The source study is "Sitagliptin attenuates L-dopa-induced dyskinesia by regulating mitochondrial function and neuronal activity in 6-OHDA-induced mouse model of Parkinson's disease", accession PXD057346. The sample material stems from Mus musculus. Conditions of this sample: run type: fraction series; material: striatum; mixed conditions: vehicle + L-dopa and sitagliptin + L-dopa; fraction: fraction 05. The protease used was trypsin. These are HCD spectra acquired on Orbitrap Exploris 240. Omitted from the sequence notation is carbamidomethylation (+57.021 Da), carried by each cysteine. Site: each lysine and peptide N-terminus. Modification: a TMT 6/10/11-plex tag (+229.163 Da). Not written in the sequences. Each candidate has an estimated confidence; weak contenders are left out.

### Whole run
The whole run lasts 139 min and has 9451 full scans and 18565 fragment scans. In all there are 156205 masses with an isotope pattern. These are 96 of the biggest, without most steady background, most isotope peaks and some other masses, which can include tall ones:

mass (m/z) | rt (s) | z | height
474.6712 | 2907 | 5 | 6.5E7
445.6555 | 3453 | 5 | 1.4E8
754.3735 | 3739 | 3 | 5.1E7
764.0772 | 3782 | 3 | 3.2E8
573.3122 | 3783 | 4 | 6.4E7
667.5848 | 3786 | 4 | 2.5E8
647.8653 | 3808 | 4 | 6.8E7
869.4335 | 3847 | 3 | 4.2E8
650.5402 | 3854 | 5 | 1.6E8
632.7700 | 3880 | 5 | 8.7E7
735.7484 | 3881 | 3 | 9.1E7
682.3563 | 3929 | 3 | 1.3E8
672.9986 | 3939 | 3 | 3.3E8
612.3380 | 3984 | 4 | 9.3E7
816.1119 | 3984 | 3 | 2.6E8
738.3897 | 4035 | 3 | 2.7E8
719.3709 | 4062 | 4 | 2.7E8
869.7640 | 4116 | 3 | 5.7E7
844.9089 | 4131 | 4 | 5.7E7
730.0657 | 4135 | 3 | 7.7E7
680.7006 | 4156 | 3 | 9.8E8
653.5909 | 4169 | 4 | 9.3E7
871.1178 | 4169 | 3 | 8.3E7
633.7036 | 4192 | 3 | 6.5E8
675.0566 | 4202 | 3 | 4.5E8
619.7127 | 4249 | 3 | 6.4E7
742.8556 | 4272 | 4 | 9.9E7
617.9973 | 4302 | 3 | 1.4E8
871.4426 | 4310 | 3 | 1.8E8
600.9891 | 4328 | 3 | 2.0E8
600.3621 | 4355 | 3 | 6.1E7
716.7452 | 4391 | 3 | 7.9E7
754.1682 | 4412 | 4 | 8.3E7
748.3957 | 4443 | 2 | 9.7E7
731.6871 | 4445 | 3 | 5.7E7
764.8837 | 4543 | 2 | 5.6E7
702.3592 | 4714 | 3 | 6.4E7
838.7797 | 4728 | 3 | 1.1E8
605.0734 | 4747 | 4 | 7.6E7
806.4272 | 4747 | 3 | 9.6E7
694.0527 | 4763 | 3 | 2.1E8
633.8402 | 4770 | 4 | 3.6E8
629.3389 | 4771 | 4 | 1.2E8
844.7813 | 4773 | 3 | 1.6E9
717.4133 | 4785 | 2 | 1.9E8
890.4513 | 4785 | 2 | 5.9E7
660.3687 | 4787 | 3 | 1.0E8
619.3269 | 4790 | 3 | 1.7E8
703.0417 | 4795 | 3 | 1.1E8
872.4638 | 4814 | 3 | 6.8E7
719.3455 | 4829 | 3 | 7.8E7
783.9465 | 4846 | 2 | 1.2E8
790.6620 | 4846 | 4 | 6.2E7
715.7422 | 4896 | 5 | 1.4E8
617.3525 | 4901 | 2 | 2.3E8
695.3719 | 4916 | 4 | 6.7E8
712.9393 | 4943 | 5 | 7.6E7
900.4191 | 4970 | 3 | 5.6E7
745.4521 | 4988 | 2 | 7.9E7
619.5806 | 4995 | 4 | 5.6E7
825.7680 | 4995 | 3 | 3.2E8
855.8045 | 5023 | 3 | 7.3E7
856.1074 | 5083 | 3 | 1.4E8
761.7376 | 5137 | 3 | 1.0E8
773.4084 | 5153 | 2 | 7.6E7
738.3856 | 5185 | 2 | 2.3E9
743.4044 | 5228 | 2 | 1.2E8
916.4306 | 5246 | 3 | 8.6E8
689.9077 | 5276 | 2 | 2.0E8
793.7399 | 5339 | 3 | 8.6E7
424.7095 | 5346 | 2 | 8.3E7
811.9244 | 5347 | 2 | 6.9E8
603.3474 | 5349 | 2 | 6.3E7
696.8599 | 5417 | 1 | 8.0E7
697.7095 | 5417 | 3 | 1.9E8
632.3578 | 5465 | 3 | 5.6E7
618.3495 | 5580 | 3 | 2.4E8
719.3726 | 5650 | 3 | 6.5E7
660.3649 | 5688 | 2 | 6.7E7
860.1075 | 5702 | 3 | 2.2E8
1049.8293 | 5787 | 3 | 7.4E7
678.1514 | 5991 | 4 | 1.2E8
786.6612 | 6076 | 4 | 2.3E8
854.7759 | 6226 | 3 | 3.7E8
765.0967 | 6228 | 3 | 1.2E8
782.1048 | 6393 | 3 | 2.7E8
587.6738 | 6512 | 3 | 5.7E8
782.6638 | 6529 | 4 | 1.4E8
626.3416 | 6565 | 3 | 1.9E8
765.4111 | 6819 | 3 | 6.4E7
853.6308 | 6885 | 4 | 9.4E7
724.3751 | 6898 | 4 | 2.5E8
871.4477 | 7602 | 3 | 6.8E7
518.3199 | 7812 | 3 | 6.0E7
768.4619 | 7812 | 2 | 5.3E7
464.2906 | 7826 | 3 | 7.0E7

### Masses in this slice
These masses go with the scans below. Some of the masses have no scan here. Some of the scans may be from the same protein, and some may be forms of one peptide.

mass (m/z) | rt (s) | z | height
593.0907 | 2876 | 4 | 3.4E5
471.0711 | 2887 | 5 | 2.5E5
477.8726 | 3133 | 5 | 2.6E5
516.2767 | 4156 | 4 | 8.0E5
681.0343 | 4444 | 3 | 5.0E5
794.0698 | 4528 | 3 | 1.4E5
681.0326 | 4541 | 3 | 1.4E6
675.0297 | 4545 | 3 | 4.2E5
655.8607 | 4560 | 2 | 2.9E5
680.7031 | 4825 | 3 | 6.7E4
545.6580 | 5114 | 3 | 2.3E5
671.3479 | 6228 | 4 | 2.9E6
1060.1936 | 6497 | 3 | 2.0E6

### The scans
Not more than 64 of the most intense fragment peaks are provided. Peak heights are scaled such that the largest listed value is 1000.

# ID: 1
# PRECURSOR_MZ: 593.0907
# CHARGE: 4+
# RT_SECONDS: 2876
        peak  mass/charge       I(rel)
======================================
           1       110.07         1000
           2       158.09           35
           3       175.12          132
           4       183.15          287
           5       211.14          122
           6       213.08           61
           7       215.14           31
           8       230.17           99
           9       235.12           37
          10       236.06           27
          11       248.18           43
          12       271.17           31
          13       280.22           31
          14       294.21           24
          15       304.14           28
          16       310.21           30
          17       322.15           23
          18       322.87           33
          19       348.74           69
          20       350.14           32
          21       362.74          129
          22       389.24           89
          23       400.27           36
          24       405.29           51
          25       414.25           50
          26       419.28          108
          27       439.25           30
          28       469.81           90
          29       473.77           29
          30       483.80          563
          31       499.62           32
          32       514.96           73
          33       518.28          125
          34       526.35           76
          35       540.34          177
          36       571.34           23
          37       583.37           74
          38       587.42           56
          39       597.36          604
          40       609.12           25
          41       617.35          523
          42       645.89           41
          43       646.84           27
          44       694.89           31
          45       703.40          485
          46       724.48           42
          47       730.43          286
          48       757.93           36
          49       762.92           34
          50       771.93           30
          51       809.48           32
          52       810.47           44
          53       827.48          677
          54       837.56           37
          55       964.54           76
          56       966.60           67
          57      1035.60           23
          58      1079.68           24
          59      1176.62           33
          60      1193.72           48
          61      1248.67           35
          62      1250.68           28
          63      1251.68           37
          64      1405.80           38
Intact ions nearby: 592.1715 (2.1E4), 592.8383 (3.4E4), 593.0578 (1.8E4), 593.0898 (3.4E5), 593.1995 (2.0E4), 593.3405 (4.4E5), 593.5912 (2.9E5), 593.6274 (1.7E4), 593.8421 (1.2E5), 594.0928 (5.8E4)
Best candidate: KHLEINPDHPIVETLR [0.99]
Assigned peaks:
110.07	H immonium
827.48	y7
597.36	b6 2+
483.80	b4 2+
617.35	y5
703.40	b8 2+
183.15	internal-PI-CO
730.43	y6
540.34	b5 2+
175.12	y1
362.74	b2 2+
518.28	y4
211.14	internal-PI
419.28	b3 2+
230.17	whole tag
389.24	y3
964.54	y8
514.96	b9 3+
966.60	b4
213.08	internal-PD
587.42	b1
414.25	y7 2+
1193.72	b6
810.47	y7-NH3
724.48	b2
645.89	b7 2+
1405.80	b8
837.56	b3
235.12	internal-HP
158.09	y1-NH3
762.92	b9-H2O 2+
322.87	b4 3+
1176.62	y10
350.14	internal-PDH
809.48	y7-H2O
271.17	y2-NH3
215.14	internal-TL
694.89	b8-NH3 2+
310.21	internal-PIV
439.25	internal-PIVE
771.93	b9 2+
473.77	y8-H2O 2+
294.21	b1 2+
1079.68	b5

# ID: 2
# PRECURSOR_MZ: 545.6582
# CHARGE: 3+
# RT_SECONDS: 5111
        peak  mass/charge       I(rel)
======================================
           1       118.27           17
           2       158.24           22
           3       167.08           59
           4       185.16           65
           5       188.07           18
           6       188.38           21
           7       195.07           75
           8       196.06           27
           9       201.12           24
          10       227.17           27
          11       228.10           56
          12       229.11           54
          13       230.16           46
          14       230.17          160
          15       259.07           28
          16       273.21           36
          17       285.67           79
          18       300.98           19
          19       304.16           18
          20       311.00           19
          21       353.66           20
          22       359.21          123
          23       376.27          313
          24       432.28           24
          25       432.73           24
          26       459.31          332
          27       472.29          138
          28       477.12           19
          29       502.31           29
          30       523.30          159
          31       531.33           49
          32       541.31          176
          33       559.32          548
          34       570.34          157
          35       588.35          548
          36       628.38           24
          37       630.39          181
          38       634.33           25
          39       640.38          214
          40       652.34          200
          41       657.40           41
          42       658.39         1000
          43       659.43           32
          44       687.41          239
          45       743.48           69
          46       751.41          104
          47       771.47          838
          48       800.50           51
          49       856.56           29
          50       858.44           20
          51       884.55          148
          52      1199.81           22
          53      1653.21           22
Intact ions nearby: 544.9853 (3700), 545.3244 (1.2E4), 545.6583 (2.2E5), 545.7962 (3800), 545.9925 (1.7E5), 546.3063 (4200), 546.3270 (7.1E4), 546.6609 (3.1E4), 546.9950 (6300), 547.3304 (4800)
Best candidate: ELSVLLVEM[Oxidation]K [0.99]
Assigned peaks:
658.39	b4
771.47	b5
559.32	b3
588.35	y3-CH4SO
459.31	y2-CH4SO
376.27	y1
687.41	y4-CH4SO
640.38	b4-H2O
652.34	y3
630.39	a4
541.31	b3-H2O
230.17	whole tag
523.30	y2
884.55	b6
472.29	b2
359.21	b1
751.41	y4
743.48	a5
229.11	internal-VE
800.50	y5-CH4SO
531.33	a3
856.56	a6
227.17	internal-LL
634.33	y3-H2O
201.12	internal-LS

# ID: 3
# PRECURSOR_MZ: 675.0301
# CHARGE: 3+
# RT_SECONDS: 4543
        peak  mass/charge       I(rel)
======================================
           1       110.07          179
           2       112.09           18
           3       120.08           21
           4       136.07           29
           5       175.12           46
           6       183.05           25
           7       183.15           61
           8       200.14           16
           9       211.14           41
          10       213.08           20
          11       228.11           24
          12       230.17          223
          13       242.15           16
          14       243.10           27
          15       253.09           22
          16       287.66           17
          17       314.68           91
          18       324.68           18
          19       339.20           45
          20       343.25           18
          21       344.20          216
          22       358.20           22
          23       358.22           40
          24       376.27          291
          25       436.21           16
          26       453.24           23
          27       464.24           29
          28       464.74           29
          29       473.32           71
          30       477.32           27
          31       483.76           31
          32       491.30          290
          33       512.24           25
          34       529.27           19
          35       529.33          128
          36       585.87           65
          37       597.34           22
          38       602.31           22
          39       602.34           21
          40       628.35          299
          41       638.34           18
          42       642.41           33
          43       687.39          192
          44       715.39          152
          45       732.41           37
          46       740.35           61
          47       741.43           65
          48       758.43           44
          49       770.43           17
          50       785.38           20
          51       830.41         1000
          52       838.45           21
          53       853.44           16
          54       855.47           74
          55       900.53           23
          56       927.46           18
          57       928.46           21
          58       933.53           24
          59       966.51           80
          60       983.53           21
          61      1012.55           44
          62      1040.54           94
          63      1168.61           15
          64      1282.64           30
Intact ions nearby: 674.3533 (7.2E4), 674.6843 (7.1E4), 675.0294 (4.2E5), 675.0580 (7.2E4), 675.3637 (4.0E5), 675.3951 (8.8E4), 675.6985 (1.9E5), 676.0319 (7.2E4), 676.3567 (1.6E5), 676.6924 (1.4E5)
Best candidate: QN[Ammonia-loss]FIDPLQNLHDK [0.70]
Assigned peaks:
830.41	b5
628.35	y3
376.27	y1
491.30	y2
230.17	whole tag
687.39	a4
110.07	H immonium
715.39	b4
1040.54	b7
314.68	y3 2+
966.51	y6-NH3
855.47	y5
741.43	y4
183.15	internal-PL-CO
339.20	internal-PLQ
1012.55	a7
211.14	internal-PL
358.22	b1
483.76	y6-NH3 2+
1282.64	b9
243.10	internal-QN
453.24	internal-PLQN
597.34	y8 2+
253.09	internal-HD
602.31	b3
838.45	y5-NH3
120.08	F immonium
983.53	y6
213.08	internal-DP
927.46	b6
242.15	internal-LQ
1168.61	b8

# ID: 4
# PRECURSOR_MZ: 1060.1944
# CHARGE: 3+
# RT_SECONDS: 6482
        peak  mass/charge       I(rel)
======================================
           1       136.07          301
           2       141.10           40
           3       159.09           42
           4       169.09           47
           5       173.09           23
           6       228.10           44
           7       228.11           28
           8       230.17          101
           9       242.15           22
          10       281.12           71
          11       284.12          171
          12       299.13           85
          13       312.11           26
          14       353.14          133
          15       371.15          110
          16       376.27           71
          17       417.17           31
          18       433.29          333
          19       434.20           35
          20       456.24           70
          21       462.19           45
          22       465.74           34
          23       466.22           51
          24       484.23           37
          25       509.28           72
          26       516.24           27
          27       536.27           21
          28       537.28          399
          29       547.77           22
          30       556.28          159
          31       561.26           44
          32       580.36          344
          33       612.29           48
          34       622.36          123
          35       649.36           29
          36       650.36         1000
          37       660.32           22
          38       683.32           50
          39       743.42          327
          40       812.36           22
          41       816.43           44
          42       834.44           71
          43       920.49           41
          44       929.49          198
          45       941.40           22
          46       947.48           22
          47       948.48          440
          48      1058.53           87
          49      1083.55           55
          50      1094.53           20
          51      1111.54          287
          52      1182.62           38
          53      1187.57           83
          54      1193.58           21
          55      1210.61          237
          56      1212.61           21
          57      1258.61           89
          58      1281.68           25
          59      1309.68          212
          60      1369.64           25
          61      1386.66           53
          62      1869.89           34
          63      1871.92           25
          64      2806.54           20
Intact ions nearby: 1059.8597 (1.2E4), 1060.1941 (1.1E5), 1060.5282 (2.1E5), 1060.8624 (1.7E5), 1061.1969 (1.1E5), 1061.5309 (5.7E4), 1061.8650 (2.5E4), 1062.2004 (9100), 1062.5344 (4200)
Best candidate: SGYIPSNYVVPADSIQAEEWYFGK [0.99]
Assigned peaks:
650.36	b4
948.48	b7
537.28	b3
580.36	y3
433.29	y2
743.42	y4
136.07	Y immonium
1111.54	b8
1210.61	b9
1309.68	b10
929.49	y5
284.12	internal-PAD
622.36	a4
371.15	internal-PADS
230.17	whole tag
1258.61	y8
1058.53	y6
299.13	internal-PSN
1187.57	y7
509.28	a3
376.27	y1
281.12	internal-PSN-H2O
834.44	b6
1083.55	a8
1386.66	y9
612.29	internal-PADSIQ
169.09	internal-PA
462.19	internal-PSNY
816.43	b6-H2O
561.26	internal-PSNYV
159.09	W immonium
920.49	a7
141.10	internal-PA-CO
1182.62	a9
484.23	internal-PADSI
1869.89	y14
1369.64	y9-NH3
1281.68	a10
242.15	internal-IQ
660.32	internal-PSNYVV
1193.58	b9-NH3

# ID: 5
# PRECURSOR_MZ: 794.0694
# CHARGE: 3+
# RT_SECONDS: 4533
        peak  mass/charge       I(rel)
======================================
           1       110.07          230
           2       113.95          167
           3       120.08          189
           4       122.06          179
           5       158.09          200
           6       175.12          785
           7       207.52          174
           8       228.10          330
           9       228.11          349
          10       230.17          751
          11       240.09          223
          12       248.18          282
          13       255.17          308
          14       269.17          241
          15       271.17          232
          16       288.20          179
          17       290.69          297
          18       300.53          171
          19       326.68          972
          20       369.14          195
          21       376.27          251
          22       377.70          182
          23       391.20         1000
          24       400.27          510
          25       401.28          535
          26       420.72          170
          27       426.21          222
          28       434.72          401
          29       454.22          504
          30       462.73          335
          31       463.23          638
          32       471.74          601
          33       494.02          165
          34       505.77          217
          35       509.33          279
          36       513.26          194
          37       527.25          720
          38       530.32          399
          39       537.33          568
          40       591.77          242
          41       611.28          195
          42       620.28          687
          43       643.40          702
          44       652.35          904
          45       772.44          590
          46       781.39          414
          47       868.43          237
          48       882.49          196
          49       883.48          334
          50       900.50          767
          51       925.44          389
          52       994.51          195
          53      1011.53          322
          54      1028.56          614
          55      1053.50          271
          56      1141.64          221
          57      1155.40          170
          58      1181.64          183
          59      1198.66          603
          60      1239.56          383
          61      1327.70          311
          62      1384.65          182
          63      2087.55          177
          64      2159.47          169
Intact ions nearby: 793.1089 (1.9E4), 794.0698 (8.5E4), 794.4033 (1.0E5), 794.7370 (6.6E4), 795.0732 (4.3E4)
Best candidate: LGHDESGQEGLQQELELLR [0.99]
Assigned peaks:
391.20	b5 2+
326.68	b4 2+
652.35	b4
175.12	y1
900.50	y7
230.17	whole tag
527.25	b8 2+
643.40	y5
620.28	b10 2+
463.23	b7 2+
1028.56	y8
1198.66	y10
772.44	y6
537.33	b3
401.28	y3
400.27	b2
454.22	b7-H2O 2+
781.39	b5
434.72	b6 2+
530.32	y4
925.44	b7
1239.56	b10
883.48	y7-NH3
1011.53	y8-NH3
1327.70	y11
509.33	a3
1053.50	b8
591.77	b9 2+
269.17	b3 2+
868.43	b6
271.17	y2-NH3
110.07	H immonium
1141.64	y9
505.77	y8-H2O 2+
158.09	y1-NH3
882.49	y7-H2O
611.28	b10-H2O 2+
1181.64	y10-NH3
288.20	y2

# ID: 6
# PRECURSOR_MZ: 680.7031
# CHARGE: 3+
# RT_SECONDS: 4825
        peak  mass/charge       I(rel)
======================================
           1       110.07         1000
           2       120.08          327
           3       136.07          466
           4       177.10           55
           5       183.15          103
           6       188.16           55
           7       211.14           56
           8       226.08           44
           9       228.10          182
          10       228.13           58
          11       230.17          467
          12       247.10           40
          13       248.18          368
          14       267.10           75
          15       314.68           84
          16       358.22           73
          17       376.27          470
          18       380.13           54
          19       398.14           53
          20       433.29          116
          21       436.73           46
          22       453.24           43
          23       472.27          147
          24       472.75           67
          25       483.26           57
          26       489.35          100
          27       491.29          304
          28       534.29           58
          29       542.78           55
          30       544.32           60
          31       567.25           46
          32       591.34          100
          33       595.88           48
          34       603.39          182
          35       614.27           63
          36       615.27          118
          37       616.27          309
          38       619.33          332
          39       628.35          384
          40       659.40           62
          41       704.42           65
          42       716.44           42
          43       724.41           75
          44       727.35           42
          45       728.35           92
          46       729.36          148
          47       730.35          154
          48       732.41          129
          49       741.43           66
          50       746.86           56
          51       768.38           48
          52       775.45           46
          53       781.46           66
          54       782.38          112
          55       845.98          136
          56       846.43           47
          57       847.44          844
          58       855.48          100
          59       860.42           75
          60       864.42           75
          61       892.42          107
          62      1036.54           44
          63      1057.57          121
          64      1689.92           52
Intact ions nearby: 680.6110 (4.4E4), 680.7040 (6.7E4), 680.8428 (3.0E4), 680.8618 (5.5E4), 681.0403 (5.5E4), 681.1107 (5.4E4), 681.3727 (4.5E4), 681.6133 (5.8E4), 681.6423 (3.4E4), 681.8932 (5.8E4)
Best candidate: QNFIDPLQNLHDK [0.99]
Assigned peaks:
110.07	H immonium
847.44	b5
376.27	y1
230.17	whole tag
628.35	y3
619.33	b3
120.08	F immonium
491.29	y2
472.27	b2
732.41	b4
1057.57	b7
183.15	internal-PL-CO
855.48	y5
591.34	a3
314.68	y3 2+
724.41	y4-NH3
358.22	b1
741.43	y4
704.42	a4
228.13	internal-NL
483.26	y6-H2O 2+
211.14	internal-PL
453.24	internal-PLQN

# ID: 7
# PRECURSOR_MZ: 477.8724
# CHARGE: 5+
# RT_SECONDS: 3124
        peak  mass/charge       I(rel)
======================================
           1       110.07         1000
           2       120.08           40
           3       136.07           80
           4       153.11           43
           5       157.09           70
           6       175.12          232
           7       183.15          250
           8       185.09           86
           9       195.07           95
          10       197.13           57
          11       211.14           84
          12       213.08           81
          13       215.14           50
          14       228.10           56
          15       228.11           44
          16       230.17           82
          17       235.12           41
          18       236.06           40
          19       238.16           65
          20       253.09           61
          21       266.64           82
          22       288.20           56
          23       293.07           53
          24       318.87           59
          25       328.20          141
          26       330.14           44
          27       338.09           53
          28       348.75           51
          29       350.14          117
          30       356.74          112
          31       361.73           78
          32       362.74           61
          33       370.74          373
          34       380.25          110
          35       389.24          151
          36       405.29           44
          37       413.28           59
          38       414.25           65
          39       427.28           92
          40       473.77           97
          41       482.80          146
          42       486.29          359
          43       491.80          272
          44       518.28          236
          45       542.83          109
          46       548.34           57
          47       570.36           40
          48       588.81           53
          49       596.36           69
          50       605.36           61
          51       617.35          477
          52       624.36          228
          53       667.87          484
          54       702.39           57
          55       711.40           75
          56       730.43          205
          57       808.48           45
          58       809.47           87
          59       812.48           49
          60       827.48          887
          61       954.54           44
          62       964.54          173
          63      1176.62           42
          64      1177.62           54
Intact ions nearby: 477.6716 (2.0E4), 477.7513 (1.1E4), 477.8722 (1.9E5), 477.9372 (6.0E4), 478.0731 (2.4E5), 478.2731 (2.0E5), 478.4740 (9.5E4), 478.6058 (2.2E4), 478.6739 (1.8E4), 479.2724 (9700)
Relative to scan 1, this peptide measures about 15.99 Da heavier. Shared peaks include scan 1's y3, y4, y5, y6, y7, y7 2+, y8 and y10. Shifted by that mass, divided by the ion's charge: that scan's b2 2+ to 370.74, b3 2+ to 427.28, b4 2+ to 491.80, b4 3+ to 328.20, b5 2+ to 548.34.
Best candidate: KH[Oxidation]LEINPDHPIVETLR [0.75]
Assigned peaks:
110.07	H immonium
827.48	y7
617.35	y5
370.74	b2 2+
491.80	b4 2+
183.15	internal-PI-CO
518.28	y4
175.12	y1
730.43	y6
964.54	y8
389.24	y3
482.80	b4-H2O 2+
328.20	b4 3+
350.14	internal-PDH
473.77	y8-H2O 2+
427.28	b3 2+
809.47	y7-H2O
185.09	internal-PD-CO
211.14	internal-PI
230.17	whole tag
213.08	internal-PD
361.73	b2-H2O 2+
711.40	b8 2+
596.36	b6-H2O 2+
414.25	y7 2+
253.09	internal-DH
605.36	b6 2+
702.39	b8-H2O 2+
197.13	internal-TL-H2O
548.34	b5 2+
288.20	y2
1177.62	y10 isotope
588.81	y10 2+
215.14	internal-TL
1176.62	y10
235.12	internal-HP

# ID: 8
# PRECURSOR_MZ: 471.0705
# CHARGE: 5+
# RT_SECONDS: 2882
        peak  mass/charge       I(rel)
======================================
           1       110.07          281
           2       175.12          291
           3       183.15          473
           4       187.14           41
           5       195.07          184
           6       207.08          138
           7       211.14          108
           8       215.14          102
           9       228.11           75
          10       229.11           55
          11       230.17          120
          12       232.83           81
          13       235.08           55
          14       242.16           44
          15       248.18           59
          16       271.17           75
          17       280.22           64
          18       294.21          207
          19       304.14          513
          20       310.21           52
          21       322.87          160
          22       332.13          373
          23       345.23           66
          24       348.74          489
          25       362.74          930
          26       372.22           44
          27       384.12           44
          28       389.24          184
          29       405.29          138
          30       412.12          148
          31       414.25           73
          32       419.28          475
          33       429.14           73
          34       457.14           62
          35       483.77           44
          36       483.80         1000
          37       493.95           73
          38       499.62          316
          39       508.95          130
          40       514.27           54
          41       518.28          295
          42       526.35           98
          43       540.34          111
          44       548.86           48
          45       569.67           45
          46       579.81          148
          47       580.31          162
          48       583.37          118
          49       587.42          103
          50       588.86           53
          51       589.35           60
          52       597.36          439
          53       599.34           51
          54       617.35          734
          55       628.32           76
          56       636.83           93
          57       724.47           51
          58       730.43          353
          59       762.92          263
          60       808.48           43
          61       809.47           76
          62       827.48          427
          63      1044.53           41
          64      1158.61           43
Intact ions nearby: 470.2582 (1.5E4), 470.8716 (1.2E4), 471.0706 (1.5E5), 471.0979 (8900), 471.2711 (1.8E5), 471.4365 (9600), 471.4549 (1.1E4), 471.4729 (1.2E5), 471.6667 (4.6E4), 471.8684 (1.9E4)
Relative to scan 1, this peptide measures about 18.02 Da lighter. Shared peaks include that scan's b6 2+, y1, y3, y4, y5, y6, y7 and y7 2+. Shifted by that mass, divided by the ion's charge: scan 1's b9 2+ to 762.92, b9 3+ to 508.95, y10 to 1158.61.
Best candidate: KHLEINPD[Dehydrated]HPIVETLR [0.85]
Assigned peaks:
483.80	b4 2+
362.74	b2 2+
617.35	y5
419.28	b3 2+
183.15	internal-PI-CO
597.36	b6 2+
827.48	y7
332.13	internal-PD[Dehydrated]H
730.43	y6
518.28	y4
175.12	y1
110.07	H immonium
762.92	b9 2+
294.21	b1 2+
195.07	internal-PD[Dehydrated]
389.24	y3
580.31	y10 2+ isotope
322.87	b4 3+
579.81	y10 2+
207.08	internal-D[Dehydrated]H-CO
508.95	b9 3+
230.17	whole tag
540.34	b5 2+
211.14	internal-PI
587.42	b1
215.14	internal-TL
636.83	y11 2+
628.32	y11-NH3 2+
809.47	y7-H2O
271.17	y2-NH3
414.25	y7 2+
589.35	b6-NH3 2+ isotope
229.11	internal-VE
235.08	internal-D[Dehydrated]H
588.86	b6-NH3 2+
310.21	internal-PIV
599.34	y5-H2O
724.47	b2
372.22	y3-NH3
242.16	b2 3+
1158.61	y10
187.14	internal-TL-CO
1044.53	y9-NH3

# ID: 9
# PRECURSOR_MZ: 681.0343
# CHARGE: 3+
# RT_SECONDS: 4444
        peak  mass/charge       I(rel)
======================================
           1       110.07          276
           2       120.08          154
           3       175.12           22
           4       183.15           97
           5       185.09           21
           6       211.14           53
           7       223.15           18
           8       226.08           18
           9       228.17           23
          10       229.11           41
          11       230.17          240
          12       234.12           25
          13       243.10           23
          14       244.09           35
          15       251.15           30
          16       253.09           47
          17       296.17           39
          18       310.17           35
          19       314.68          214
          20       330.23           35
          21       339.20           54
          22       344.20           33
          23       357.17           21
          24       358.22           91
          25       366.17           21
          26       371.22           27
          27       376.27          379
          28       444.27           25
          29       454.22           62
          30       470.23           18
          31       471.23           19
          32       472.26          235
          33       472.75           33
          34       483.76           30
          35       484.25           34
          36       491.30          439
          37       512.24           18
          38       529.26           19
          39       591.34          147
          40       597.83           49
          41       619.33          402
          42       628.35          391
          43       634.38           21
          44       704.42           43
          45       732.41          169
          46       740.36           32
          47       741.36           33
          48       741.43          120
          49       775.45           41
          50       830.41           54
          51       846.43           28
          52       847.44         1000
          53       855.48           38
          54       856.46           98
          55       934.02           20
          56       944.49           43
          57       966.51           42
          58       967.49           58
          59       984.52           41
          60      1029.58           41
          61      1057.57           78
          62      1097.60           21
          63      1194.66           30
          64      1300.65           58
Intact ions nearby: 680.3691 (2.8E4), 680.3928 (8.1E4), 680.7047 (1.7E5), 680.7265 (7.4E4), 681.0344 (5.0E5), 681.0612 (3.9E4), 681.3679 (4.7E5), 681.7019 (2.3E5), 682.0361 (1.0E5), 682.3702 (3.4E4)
Compared with scan 6, the neutral mass is about 0.99 Da heavier. The peaks in common include scan 6's b4, b5, b7, y1, y2, y3, y3 2+ and y4. Shifted by that mass: that scan's y5 to 856.46.
Best candidate: QNFIDPLQN[Deamidated]LHDK [0.98]
Assigned peaks:
847.44	b5
491.30	y2
619.33	b3
628.35	y3
376.27	y1
110.07	H immonium
230.17	whole tag
472.26	b2
314.68	y3 2+
732.41	b4
120.08	F immonium
591.34	a3
741.43	y4
856.46	y5
183.15	internal-PL-CO
358.22	b1
1057.57	b7
454.22	internal-DPLQ
1300.65	b9
967.49	y6-NH3
830.41	b5-NH3
339.20	internal-PLQ
211.14	internal-PL
597.83	y8 2+
253.09	internal-HD
944.49	b6
704.42	a4
966.51	y6-H2O
984.52	y6
1029.58	a7
229.11	internal-ID
244.09	internal-QN[Deamidated]
330.23	a1
484.25	y6-NH3 2+
483.76	y6-H2O 2+
1194.66	y8
251.15	internal-LH
371.22	y4 2+
444.27	a2
357.17	internal-LQN[Deamidated]
366.17	internal-N[Deamidated]LH
1097.60	y7
223.15	internal-LH-CO

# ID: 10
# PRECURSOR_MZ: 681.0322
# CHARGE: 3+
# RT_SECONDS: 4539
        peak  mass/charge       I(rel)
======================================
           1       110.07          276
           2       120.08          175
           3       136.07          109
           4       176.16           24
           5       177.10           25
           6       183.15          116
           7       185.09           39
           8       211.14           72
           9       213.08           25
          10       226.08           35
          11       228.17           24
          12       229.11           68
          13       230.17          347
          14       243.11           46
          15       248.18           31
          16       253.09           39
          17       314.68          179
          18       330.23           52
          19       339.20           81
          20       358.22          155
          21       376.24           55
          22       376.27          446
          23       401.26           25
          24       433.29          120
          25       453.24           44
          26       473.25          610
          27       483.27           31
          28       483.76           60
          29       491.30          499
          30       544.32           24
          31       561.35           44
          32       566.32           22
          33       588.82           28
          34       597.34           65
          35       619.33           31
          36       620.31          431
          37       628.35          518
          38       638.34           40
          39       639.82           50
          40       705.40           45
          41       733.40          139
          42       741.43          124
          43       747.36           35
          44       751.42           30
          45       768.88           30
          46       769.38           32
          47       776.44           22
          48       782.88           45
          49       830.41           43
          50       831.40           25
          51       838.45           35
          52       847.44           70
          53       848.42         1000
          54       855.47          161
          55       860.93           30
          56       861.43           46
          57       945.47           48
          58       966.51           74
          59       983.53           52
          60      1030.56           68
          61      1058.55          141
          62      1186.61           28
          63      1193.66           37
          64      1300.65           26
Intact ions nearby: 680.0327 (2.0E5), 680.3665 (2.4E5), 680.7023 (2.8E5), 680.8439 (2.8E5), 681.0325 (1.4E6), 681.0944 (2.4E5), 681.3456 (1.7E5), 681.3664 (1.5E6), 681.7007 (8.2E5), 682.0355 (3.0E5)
Same precursor as scan 9, but 2 min later. A modification may sit on another residue here, which would move the fragments between the two sites. Recurring here: that scan's b1, b9, y1, y2, y3, y3 2+ and y4.
Best candidate: QN[Deamidated]FIDPLQNLHDK [0.99]
Assigned peaks:
848.42	b5
473.25	b2
628.35	y3
491.30	y2
376.27	y1
620.31	b3
230.17	whole tag
110.07	H immonium
314.68	y3 2+
120.08	F immonium
855.47	y5
358.22	b1
1058.55	b7
733.40	b4
741.43	y4
183.15	internal-PL-CO
339.20	internal-PLQ
966.51	y6-NH3
211.14	internal-PL
229.11	internal-ID
1030.56	a7
597.34	y8 2+
483.76	y6-NH3 2+
983.53	y6
330.23	a1
945.47	b6
243.11	internal-QN
705.40	a4
453.24	internal-PLQN
830.41	b5-H2O
253.09	internal-HD
185.09	internal-DP-CO
1193.66	y8
838.45	y5-NH3
483.27	y6-H2O 2+
588.82	y8-NH3 2+
1186.61	b8
1300.65	b9
831.40	b5-NH3
213.08	internal-DP
566.32	internal-PLQNL

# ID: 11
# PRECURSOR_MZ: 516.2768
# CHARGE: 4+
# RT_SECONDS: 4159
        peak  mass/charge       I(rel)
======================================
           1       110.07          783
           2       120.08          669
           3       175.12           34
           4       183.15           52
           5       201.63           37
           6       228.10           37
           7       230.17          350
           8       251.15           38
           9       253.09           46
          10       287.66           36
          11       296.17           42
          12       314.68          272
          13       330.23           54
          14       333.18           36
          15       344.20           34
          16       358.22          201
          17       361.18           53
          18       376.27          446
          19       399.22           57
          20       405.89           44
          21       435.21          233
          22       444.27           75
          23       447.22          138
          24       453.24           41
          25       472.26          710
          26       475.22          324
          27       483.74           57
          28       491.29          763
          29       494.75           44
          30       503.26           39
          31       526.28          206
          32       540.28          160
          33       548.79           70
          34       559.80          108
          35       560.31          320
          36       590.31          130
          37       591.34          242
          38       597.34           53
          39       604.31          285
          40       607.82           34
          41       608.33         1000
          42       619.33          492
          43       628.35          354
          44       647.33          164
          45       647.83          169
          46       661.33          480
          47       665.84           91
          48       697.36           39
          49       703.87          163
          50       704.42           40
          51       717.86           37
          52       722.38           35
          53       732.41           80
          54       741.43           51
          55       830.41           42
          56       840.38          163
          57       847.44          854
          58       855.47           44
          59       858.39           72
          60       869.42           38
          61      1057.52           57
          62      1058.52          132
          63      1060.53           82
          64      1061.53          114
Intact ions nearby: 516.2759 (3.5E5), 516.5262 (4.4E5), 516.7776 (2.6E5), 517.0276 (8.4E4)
Best candidate: no peptide assigned

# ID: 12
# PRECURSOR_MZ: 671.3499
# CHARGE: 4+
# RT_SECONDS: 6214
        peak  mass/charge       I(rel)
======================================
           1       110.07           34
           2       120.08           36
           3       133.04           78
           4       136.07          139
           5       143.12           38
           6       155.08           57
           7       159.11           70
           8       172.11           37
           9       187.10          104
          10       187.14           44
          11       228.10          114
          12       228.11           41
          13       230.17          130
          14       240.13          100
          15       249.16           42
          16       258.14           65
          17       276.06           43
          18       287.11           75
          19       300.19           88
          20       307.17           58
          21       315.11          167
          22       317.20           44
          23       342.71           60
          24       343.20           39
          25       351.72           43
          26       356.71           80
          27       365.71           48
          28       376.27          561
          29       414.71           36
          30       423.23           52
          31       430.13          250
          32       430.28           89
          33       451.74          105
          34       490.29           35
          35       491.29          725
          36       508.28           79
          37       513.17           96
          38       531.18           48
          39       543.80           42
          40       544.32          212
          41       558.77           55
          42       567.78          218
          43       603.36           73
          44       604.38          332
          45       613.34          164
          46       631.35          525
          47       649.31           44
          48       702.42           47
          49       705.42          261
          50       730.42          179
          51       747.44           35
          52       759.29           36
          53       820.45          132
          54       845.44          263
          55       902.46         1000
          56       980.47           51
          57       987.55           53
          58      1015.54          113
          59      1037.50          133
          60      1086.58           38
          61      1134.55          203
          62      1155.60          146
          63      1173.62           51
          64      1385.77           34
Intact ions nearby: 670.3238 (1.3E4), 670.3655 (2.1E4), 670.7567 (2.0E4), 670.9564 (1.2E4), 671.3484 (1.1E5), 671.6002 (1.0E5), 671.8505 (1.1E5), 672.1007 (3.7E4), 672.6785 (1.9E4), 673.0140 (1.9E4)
Best candidate: SINSVDGLASVLYPGCDTLDK [0.99]
Assigned peaks:
902.46	b7
491.29	y2
376.27	y1
631.35	b4
604.38	y3
845.44	b6
705.42	y4
430.13	internal-PGCD
567.78	y8 2+
544.32	b3
1134.55	y8
730.42	b5
315.11	internal-PGC
613.34	b4-H2O
1155.60	b10-H2O
136.07	Y immonium
1037.50	y7
820.45	y5
230.17	whole tag
1015.54	b8
187.10	internal-SV
240.13	internal-ASV-H2O
430.28	b2
300.19	internal-SVL
133.04	C(cam) immonium
603.36	a4
159.11	internal-SV-CO
258.14	internal-ASV
155.08	internal-PG
558.77	y8-H2O 2+
987.55	a8
1173.62	b10
980.47	y6
531.18	internal-PGCDT
702.42	a5
317.20	b1
649.31	y9 2+
276.06	internal-CD
1086.58	b9
1385.77	b12

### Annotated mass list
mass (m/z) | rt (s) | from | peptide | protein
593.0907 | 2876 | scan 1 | KHLEINPDHPIVETLR | Hsp90ab1
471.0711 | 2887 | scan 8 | KHLEINPD[Dehydrated]HPIVETLR | Hsp90ab1
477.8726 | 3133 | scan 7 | KH[Oxidation]LEINPDHPIVETLR (uncertain) | Hsp90ab1, if the peptide is right
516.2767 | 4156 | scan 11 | unknown | -
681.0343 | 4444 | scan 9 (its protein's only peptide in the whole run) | QNFIDPLQN[Deamidated]LHDK | Sh3gl2 (rests on one peptide)
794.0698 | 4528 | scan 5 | LGHDESGQEGLQQELELLR | Golgb1
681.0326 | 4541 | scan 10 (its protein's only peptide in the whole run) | QN[Deamidated]FIDPLQNLHDK | Sh3gl2 (rests on one peptide)
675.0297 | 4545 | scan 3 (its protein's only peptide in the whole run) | QN[Ammonia-loss]FIDPLQNLHDK (uncertain) | Sh3gl2, if the peptide is right (rests on one peptide)
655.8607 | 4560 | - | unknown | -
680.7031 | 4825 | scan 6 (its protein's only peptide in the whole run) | QNFIDPLQNLHDK | Sh3gl2 (rests on one peptide)
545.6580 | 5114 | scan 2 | ELSVLLVEM[Oxidation]K | Golgb1
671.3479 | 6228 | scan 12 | SINSVDGLASVLYPGCDTLDK | Acsl3
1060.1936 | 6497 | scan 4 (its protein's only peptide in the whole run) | SGYIPSNYVVPADSIQAEEWYFGK | Yes1 (rests on one peptide)

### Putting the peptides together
- Scans 2 and 5: 2 peptides of Golgb1 protein (Golgb1, B2RWW2). These scans cover residues 568-577 and 961-979 of its 3238 residues.